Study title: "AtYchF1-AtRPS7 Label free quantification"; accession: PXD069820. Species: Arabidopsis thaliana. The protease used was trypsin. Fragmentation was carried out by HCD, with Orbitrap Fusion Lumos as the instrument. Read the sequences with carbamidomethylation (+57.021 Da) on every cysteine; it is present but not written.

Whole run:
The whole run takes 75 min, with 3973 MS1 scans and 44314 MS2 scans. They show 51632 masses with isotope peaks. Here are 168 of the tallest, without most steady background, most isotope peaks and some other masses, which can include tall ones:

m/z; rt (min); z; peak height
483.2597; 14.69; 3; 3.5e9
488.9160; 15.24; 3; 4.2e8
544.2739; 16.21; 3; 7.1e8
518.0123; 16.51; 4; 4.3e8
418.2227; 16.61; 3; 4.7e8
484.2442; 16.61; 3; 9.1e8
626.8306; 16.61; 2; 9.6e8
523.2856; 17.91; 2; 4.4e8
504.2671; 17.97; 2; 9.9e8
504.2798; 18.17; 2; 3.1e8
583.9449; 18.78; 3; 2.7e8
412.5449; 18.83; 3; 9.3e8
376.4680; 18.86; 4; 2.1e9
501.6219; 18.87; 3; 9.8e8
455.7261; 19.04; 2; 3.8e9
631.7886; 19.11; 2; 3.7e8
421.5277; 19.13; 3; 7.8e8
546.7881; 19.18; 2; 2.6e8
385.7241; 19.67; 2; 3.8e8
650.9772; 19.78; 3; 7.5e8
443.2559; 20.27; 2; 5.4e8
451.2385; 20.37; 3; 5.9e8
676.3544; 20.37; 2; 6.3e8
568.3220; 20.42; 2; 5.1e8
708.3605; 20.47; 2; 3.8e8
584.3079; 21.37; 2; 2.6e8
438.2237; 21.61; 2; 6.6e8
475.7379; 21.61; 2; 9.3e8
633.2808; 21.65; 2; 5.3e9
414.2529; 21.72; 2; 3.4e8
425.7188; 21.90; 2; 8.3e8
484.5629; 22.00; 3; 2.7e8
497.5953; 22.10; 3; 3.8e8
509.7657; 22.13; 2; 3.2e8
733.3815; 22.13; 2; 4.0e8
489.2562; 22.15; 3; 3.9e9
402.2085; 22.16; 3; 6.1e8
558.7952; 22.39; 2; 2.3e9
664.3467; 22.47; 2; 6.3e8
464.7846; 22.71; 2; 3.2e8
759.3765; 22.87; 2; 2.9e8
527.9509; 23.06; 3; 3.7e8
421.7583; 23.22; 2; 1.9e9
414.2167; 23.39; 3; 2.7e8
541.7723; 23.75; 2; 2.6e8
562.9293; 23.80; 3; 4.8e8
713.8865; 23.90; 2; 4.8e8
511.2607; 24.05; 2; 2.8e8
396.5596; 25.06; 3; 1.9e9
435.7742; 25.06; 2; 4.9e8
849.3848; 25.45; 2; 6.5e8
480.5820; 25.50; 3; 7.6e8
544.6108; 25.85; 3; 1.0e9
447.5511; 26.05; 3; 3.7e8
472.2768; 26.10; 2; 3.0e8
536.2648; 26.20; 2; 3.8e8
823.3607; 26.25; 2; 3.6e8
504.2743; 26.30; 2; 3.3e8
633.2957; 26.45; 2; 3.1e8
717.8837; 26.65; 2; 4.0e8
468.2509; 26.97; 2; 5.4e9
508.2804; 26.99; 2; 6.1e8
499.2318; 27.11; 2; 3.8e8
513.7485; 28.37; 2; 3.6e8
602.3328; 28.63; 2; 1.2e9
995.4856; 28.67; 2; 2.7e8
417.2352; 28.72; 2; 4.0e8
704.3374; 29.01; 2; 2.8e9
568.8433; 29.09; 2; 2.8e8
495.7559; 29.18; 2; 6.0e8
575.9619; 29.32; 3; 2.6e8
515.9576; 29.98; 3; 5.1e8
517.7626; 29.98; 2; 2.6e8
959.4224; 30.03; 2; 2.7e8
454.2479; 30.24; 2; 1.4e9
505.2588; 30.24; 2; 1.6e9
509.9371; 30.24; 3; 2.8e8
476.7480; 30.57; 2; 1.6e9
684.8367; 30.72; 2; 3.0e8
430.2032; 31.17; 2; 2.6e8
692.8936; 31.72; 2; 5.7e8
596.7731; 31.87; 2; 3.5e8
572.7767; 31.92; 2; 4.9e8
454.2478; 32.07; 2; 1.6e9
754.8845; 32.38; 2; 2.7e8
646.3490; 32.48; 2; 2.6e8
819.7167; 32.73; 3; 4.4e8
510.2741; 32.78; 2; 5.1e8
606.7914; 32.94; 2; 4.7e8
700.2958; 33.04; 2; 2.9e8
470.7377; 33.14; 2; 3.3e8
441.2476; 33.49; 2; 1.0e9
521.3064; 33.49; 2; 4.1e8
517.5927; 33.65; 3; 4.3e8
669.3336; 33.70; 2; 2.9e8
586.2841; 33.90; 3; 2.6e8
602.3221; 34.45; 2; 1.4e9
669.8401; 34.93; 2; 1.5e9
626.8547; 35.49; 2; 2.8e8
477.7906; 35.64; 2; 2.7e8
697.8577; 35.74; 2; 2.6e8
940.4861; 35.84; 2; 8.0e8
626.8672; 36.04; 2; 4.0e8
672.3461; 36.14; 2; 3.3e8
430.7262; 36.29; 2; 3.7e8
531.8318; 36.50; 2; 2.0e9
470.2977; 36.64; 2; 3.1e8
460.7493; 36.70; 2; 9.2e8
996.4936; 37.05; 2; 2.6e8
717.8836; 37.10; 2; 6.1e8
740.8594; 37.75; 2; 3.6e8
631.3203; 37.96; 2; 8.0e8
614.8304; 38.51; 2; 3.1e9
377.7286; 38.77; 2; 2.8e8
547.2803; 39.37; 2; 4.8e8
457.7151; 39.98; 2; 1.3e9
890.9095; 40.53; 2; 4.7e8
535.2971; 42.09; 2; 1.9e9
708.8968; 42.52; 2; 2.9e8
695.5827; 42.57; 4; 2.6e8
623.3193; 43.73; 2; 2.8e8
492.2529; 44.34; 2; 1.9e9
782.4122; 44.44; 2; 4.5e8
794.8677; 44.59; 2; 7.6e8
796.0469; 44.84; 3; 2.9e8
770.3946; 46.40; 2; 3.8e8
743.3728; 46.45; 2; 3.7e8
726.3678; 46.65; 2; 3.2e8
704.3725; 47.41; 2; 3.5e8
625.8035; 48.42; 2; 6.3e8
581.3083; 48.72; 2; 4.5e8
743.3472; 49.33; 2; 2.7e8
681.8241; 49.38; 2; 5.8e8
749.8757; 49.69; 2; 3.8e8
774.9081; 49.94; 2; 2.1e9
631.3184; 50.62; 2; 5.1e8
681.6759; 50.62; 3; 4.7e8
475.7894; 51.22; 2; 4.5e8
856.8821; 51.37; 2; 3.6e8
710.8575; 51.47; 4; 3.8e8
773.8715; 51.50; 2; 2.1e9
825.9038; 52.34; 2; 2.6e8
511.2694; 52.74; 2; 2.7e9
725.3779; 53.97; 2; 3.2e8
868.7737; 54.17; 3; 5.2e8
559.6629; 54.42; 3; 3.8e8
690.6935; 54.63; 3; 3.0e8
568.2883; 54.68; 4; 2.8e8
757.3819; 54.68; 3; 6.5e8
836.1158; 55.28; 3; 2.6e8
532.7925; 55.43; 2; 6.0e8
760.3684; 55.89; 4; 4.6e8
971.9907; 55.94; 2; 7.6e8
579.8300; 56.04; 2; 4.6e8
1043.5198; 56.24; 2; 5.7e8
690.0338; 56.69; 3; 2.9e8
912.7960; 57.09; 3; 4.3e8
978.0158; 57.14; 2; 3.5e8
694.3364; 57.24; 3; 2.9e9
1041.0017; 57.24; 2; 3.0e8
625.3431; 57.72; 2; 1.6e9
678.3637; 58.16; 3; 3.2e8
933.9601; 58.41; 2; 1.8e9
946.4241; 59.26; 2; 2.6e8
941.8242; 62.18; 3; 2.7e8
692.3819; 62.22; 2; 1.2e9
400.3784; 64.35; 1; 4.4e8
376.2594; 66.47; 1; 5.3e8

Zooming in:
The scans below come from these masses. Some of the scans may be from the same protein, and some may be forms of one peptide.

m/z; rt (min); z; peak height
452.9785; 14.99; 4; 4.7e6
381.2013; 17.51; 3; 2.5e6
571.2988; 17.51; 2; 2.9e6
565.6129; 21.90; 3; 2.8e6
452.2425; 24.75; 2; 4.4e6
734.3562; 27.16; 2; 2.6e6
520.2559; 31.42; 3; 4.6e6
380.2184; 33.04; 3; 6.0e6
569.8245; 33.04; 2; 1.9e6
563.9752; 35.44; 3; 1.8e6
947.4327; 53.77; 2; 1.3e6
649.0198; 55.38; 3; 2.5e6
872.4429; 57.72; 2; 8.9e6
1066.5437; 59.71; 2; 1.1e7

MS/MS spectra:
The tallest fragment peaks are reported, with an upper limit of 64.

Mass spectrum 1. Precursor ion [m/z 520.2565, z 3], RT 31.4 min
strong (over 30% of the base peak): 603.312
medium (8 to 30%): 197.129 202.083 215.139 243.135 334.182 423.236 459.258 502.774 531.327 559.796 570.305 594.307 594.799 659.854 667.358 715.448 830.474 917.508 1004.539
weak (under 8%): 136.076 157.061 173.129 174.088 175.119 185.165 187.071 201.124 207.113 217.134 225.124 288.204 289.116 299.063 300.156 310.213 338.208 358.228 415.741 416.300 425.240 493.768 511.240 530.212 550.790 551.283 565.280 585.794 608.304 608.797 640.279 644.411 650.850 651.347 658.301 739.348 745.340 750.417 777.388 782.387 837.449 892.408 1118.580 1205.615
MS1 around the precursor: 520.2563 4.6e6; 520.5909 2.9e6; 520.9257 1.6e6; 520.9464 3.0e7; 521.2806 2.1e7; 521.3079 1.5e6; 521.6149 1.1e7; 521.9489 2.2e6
Assigned peaks:
y1 +R: 175.119
y3 +FT: 423.236
y4 +F: 570.305
y5 +P: 667.358
y5 2+: 334.182
y6 +D: 782.387
b8: 892.408
a2: 207.113
Hits:
#1 FSKPSTEDPFFTR - probable, 90%

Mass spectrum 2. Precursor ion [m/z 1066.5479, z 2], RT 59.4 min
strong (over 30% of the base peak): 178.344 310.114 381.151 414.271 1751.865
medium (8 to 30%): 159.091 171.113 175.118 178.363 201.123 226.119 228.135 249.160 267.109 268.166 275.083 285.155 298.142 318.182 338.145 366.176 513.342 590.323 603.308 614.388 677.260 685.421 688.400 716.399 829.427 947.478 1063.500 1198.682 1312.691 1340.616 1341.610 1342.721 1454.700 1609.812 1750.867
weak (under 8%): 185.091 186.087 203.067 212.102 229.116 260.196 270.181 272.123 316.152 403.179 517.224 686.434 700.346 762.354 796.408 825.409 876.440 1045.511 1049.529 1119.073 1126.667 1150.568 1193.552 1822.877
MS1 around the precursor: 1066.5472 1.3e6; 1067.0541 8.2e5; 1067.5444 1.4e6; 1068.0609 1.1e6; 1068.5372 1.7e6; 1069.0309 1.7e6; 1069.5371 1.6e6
Assigned peaks:
y2 +LK: 260.196
y4 +PG: 414.271
y5 +V: 513.342
y6 +T: 614.388
y7 +A: 685.421
y11: 1126.667
b2 +DS: 203.067
b3 +L: 316.152
b4 +S: 403.179
b5 +N: 517.224
b6 +C: 677.260
b3-H2O: 298.142
int PGL: 268.166
Hits:
#1 DSLSNCLSETNLLATVPGLK - confident, 99%

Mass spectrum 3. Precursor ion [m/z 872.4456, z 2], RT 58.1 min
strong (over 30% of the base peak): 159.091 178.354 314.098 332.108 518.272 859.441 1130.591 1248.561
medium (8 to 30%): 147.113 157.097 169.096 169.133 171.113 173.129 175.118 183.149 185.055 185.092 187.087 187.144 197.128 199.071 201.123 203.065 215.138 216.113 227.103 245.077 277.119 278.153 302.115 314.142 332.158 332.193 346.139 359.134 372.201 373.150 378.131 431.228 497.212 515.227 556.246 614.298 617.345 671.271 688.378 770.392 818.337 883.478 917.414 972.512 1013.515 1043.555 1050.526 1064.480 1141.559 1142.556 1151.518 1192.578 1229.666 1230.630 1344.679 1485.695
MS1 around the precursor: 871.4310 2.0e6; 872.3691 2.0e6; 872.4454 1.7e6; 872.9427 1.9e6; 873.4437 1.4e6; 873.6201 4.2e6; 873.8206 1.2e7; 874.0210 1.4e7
Assigned peaks:
y1 +K: 147.113
y4 +GGA: 332.193
y5 +W: 518.272
y6 +V: 617.345
y7 +A: 688.378
y9 +GN: 859.441
y10 +I: 972.512
y11 +A: 1043.555
y12 +S: 1130.591
y13 +V: 1229.666
y14 +D: 1344.679
b2 +GV: 157.097
b5 +GWD: 515.227
b6 +V: 614.298
y2-NH3: 201.123
b5-H2O: 497.212
int GWD: 359.134
Imm-W: 159.091
Hits:
#1 GVGWDVSAIGNAVWGGAK - confident, 99%
Looks chimeric with: DSEYPSFVFDDYMK/2 at m/z 871.87, with b2 203.065, y2 278.153, b3 332.108, y4 556.246, y5 671.271, y6 818.337, y8 1064.480, y10 1248.561

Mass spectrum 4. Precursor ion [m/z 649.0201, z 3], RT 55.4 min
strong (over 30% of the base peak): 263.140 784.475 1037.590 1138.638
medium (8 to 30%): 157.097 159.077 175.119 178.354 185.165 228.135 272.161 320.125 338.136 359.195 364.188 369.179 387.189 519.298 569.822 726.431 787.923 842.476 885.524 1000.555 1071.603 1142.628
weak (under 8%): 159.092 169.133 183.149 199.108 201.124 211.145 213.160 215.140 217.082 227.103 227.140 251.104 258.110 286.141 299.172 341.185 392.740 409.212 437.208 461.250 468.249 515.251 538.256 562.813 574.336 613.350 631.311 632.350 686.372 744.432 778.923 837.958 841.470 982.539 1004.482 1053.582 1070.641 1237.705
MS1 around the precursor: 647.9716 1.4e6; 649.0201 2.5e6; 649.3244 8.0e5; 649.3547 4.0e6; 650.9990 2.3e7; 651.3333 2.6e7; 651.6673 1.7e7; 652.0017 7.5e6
Assigned peaks:
y1 +R: 175.119
y4 +FYK: 613.350
y5 +L: 726.431
y6 +D: 841.470
y8 +PV: 1037.590
y8 2+: 519.298
y9 +T: 1138.638
y9 2+: 569.822
y10 +V: 1237.705
y13 2+ +SSY: 787.923
b2 +SA: 159.077
b3 +L: 272.161
y13-H2O 2+: 778.923
int SSY-H2O: 320.125
int SSY: 338.136
int YVT: 364.188
int VSSY: 437.208
Hits:
#1 SALVSSYVTPVDLFYKR - confident, 99%

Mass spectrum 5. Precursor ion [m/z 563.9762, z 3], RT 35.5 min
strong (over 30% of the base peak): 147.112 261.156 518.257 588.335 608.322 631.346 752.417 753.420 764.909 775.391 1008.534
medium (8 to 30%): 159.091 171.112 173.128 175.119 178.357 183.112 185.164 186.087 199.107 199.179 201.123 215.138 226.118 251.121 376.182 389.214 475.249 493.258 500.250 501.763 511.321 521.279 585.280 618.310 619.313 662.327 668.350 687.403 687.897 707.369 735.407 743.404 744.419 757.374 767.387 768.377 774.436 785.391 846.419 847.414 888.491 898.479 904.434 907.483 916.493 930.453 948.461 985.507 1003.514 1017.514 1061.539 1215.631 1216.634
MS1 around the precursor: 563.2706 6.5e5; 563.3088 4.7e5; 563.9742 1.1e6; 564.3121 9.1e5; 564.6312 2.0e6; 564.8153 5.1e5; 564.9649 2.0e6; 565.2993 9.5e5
Assigned peaks:
y1 +K: 147.112
y2 +N: 261.156
y3 +D: 376.182
y4 +V: 475.249
y5 +L: 588.335
y6 +V: 687.403
y7 +S: 774.436
b7: 753.420
b8 +Y: 916.493
b9 +S: 1003.514
b7-H2O: 735.407
b8-H2O: 898.479
b9-H2O: 985.507
b9-H2O 2+: 493.258
a2: 199.179
a8: 888.491
Hits:
#1 ILRPDASYSVLVDNK - confident, 99%

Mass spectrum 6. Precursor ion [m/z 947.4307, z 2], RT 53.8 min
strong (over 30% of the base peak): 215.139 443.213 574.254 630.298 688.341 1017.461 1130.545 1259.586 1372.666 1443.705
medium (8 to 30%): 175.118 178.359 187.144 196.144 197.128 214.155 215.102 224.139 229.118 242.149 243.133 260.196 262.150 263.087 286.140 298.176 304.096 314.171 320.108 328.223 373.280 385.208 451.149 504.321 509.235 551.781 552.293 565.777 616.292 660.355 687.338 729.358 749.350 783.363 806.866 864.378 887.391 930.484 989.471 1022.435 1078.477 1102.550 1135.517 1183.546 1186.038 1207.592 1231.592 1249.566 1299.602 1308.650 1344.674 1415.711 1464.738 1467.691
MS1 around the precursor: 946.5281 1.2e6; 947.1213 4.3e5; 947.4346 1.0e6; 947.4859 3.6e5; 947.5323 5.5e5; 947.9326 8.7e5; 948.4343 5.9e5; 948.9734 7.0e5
Assigned peaks:
y2 +DE: 263.087
y3 +G: 320.108
y4 +M: 451.149
b7: 783.363
b9 +YA: 1017.461
b9 2+: 509.235
b10 +L: 1130.545
b10 2+: 565.777
b11 +E: 1259.586
b11 2+: 630.298
b12 +L: 1372.666
b13 +A: 1443.705
a9: 989.471
a10: 1102.550
a11: 1231.592
a12: 1344.674
a13: 1415.711
int MGD: 304.096
int ALE: 314.171
Hits:
#1 GPIERDDYALELAMGDE - confident, 99%

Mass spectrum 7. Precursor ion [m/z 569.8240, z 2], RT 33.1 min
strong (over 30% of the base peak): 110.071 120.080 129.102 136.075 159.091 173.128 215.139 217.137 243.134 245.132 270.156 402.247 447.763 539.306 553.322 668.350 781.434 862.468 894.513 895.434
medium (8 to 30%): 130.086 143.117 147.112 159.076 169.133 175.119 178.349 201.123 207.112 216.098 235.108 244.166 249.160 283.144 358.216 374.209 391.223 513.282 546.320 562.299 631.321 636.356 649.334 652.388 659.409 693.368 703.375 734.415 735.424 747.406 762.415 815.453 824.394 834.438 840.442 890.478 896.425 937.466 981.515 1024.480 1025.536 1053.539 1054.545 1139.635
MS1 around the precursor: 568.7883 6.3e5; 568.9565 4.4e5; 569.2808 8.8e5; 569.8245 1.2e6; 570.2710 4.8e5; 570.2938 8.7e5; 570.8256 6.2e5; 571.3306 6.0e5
Assigned peaks:
y1 +R: 175.119
y4 +HIQ: 553.322
y5 +D: 668.350
y6 +L: 781.434
y6 2+: 391.223
y7 +I: 894.513
y7 2+: 447.763
y8 2+ +M: 513.282
b2 +LM: 245.132
b3 +I: 358.216
a2: 217.137
Imm-H: 110.071
Hits:
#1 LMILDHIQR - confident, 99%
Looks chimeric with: RIEYSLQYIHGIGR/3 at m/z 568.98, with y4 402.247, y5 539.306, b4 562.299, b5 649.334, y6 652.388, b6 762.415, y7 815.453, b7 890.478, b8 1053.539

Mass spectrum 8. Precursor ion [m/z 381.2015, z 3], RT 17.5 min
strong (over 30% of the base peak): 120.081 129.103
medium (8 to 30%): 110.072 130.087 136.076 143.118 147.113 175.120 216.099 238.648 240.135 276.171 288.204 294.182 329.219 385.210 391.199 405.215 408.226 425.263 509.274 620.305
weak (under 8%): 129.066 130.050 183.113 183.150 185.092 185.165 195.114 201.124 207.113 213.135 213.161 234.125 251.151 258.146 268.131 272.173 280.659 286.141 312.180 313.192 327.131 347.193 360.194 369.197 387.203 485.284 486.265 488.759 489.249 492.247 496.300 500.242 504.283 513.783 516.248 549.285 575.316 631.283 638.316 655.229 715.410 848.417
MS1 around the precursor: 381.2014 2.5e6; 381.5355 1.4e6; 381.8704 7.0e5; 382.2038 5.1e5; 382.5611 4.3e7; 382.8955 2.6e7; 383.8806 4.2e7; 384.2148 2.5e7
Assigned peaks:
y1 +K: 147.113
y2 +F: 294.182
y3 +N: 408.226
y4 +T: 509.274
y5 +E: 638.316
y6 2+ +V: 369.197
b2 +FK: 276.171
b3 +E: 405.215
b4 +V: 504.283
b7 +ETN: 848.417
y1-H2O: 129.103
y1-NH3: 130.087
y3-NH3: 391.199
y4-NH3: 492.247
y5-H2O: 620.305
y6-H2O 2+: 360.194
y8-H2O 2+: 488.759
b3-H2O: 387.203
int TN: 216.099
int KE-H2O: 240.135
int KE: 258.146
Imm-F: 120.081
Hits:
#1 FKEVETNFK - confident, 99%

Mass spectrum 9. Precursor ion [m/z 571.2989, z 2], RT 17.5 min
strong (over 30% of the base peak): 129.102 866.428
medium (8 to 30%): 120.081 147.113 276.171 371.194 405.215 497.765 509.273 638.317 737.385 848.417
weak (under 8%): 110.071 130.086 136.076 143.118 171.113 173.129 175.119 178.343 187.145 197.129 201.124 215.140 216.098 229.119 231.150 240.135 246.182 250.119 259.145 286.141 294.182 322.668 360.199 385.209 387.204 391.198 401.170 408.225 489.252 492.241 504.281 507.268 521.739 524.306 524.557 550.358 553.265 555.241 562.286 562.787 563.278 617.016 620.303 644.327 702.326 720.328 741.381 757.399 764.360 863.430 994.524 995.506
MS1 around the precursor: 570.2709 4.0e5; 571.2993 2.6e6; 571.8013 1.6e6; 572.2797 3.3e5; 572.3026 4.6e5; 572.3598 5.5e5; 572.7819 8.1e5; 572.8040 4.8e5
Same neutral mass as scan 8, at another charge and at about the same time. Shared peaks include scan 8's b3, b4, b7, y1, y2, y3, y4 and y5.
Assigned peaks:
y1 +K: 147.113
y2 +F: 294.182
y3 +N: 408.225
y4 +T: 509.273
y5 +E: 638.317
y6 +V: 737.385
y7 +E: 866.428
y8 +K: 994.524
y8 2+: 497.765
b2 +FK: 276.171
b3 +E: 405.215
b4 +V: 504.281
b7 +ETN: 848.417
y1-H2O: 129.102
y1-NH3: 130.086
y3-NH3: 391.198
y5-H2O: 620.303
y8-NH3 2+: 489.252
b2-NH3: 259.145
b3-H2O: 387.204
prec-NH3 2+: 562.787
int EV-CO: 201.124
int TN: 216.098
int EV: 229.119
Imm-F: 120.081
Hits:
#1 FKEVETNFK - confident, 99%

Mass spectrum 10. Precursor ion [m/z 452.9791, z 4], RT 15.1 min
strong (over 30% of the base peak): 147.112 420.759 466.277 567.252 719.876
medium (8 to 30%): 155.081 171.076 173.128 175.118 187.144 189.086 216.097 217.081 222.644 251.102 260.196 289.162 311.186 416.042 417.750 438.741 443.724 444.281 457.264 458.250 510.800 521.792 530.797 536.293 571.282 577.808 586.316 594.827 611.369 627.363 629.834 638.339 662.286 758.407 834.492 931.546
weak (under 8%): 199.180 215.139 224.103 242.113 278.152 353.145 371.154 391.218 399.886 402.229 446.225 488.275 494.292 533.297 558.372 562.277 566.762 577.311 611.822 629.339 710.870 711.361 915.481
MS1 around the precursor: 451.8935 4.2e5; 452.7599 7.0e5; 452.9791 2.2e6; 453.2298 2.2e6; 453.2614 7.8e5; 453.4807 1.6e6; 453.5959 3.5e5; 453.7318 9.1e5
Assigned peaks:
y1 +K: 147.112
y2 +L: 260.196
y4 +PS: 444.281
y4 2+: 222.644
y7 +PRH: 834.492
y7 2+: 417.750
y8 +P: 931.546
y8 2+: 466.277
y8 3+: 311.186
y9 2+ +E: 530.797
y10 2+ +Q: 594.827
y11 2+ +S: 638.339
y12 2+ +Y: 719.876
b2 +GP: 155.081
b3 +S: 242.113
b4 +E: 371.154
y9-H2O 2+: 521.792
y10-NH3 2+: 586.316
y11-H2O 2+: 629.339
y11-NH3 2+: 629.834
y12-H2O 2+: 710.870
y12-NH3 2+: 711.361
b3-H2O: 224.103
b4-H2O: 353.145
int SE-CO: 189.086
int SQ: 216.097
int SE: 217.081
int YS: 251.102
int PRH: 391.218
int PPRH: 488.275
Hits:
#1 GPSEYSQEPPRHPSLK - confident, 99%

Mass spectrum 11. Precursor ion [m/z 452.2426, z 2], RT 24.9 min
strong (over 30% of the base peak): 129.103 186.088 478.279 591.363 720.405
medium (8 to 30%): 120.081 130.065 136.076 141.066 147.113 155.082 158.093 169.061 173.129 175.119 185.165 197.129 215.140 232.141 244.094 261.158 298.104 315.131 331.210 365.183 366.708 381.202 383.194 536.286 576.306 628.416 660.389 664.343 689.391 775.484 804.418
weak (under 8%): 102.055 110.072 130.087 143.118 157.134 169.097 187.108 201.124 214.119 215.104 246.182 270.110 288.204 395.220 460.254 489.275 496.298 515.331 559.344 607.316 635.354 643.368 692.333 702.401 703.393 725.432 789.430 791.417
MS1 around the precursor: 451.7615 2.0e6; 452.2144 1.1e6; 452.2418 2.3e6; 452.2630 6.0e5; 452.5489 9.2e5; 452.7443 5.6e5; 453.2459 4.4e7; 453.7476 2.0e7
Assigned peaks:
y1 +K: 147.113
y3 +GG: 261.158
y5 +LD: 489.275
y6 +S: 576.306
y7 +I: 689.391
y8 +D: 804.418
b2 +VD: 215.104
y1-H2O: 129.103
y1-NH3: 130.087
a2: 187.108
Hits:
#1 VDISLDGGK - probable, 90%

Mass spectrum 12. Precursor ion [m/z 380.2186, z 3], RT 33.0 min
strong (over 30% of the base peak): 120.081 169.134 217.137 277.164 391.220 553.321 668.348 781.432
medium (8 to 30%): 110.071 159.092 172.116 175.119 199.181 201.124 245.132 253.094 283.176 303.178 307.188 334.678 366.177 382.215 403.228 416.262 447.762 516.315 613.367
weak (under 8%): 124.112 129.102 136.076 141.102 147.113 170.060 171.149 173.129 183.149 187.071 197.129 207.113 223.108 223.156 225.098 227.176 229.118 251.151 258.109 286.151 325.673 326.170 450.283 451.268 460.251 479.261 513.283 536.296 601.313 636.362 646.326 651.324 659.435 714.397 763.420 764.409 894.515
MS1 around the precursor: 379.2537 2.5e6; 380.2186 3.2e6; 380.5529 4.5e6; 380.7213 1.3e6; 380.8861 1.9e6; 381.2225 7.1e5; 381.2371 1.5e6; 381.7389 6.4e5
The same neutral mass as scan 7, at another charge and at about the same time. Shared peaks include scan 7's y1, y4, y5, y6, y6 2+, y7, y7 2+ and y8 2+.
Assigned peaks:
y1 +R: 175.119
y2 +Q: 303.178
y3 +I: 416.262
y4 +H: 553.321
y4 2+: 277.164
y5 +D: 668.348
y5 2+: 334.678
y6 +L: 781.432
y6 2+: 391.220
y7 +I: 894.515
y7 2+: 447.762
y8 2+ +M: 513.283
b2 +LM: 245.132
y2-NH3: 286.151
y4-NH3: 536.296
y5-NH3: 651.324
y5-H2O 2+: 325.673
y6-H2O: 763.420
y6-NH3: 764.409
y6-H2O 2+: 382.215
a2: 217.137
int IL-CO: 199.181
int LD-CO: 201.124
int HI-CO: 223.156
int DH-CO: 225.098
int IL: 227.176
int LD: 229.118
int HI: 251.151
int DH: 253.094
int LDH: 366.177
int ILDH: 479.261
Imm-H: 110.071
Hits:
#1 LMILDHIQR - confident, 99%

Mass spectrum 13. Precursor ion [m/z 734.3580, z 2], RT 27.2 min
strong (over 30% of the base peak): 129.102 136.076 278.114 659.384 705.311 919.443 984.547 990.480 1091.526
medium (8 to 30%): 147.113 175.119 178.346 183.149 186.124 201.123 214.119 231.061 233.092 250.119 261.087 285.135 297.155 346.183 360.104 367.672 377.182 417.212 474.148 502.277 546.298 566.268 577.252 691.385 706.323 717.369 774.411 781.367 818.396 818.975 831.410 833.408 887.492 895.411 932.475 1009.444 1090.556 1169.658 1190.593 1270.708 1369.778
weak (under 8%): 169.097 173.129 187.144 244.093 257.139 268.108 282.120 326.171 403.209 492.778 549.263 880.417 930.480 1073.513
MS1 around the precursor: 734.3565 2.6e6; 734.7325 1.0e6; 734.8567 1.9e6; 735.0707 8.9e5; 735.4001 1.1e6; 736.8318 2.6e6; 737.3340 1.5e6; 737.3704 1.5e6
Assigned peaks:
y1 +R: 175.119
y3 +GN: 346.183
y5 +CA: 577.252
y6 +Q: 705.311
y7 +L: 818.396
y8 +T: 919.443
y9 +A: 990.480
y10 +T: 1091.526
y11 +V: 1190.593
b2 +YN: 278.114
b3 +V: 377.182
b5 +TA: 549.263
y10-H2O: 1073.513
b2-NH3: 261.087
a2: 250.119
int VT-CO: 173.129
int NV-CO: 186.124
int VT: 201.123
int NV: 214.119
Imm-Y: 136.076
Hits:
#1 YNVTATLQCAGNR - confident, 99%

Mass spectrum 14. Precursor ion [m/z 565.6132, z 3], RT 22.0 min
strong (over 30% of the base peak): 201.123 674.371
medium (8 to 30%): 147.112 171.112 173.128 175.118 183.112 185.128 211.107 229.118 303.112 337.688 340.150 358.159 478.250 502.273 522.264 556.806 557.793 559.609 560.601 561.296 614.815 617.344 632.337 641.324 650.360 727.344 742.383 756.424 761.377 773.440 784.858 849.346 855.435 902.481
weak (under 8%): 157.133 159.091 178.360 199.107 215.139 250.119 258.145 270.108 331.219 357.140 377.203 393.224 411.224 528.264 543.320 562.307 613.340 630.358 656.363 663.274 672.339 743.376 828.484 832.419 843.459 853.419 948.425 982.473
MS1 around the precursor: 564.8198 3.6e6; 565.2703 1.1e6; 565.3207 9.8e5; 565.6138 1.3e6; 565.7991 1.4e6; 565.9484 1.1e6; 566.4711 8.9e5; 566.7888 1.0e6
Assigned peaks:
y1 +R: 175.118
y4 +EKE: 561.296
y5 +A: 632.337
y6 +E: 761.377
y7 +A: 832.419
y6-H2O: 743.376
prec-H2O 3+: 559.609
Hits:
#1 ESEKELFAEAEKER - probable, 90%
Looks chimeric with: EVEVPVTTEK/2 at m/z 565.80, with y1 147.112, b2 229.118, b3 358.159, y3 377.203, y4 478.250, y6 674.371, y7 773.440, y8 902.481

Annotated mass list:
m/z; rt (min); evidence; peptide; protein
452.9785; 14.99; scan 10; GPSEYSQEPPRHPSLK; SOX
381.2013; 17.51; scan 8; FKEVETNFK; HP30-1
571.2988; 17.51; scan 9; FKEVETNFK; HP30-1
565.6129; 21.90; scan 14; ESEKELFAEAEKER; CRT3
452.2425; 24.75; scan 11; VDISLDGGK; SOX
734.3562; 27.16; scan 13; YNVTATLQCAGNR; SOX
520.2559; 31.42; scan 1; FSKPSTEDPFFTR; HP30-1
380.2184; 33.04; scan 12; LMILDHIQR; HP30-1
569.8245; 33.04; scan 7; LMILDHIQR; HP30-1
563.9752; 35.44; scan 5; ILRPDASYSVLVDNK; CRT3
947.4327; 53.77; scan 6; GPIERDDYALELAMGDE; FDC2
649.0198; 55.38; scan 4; SALVSSYVTPVDLFYKR; SOX
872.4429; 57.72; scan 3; GVGWDVSAIGNAVWGGAK; SOX
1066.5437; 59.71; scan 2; DSLSNCLSETNLLATVPGLK; PUR7

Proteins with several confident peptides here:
- Scans 1, 7, 8, 9 and 12: 3 peptides of Chloroplastic import inner membrane translocase subunit HP30-1 (HP30-1, Q9SCK3). These scans cover residues 39-47, 186-198 and 244-252 of its 261 residues.
- Scans 3, 4, 10, 11 and 13: 5 peptides of Sulfite oxidase (SOX, Q9S850). These scans cover residues 6-21, 35-51, 90-102, 114-131 and 301-309 of its 393 residues.
- Scans 5 and 14: 2 peptides of Calreticulin-3 (CRT3, O04153). These scans cover residues 184-198 and 362-375 of its 424 residues.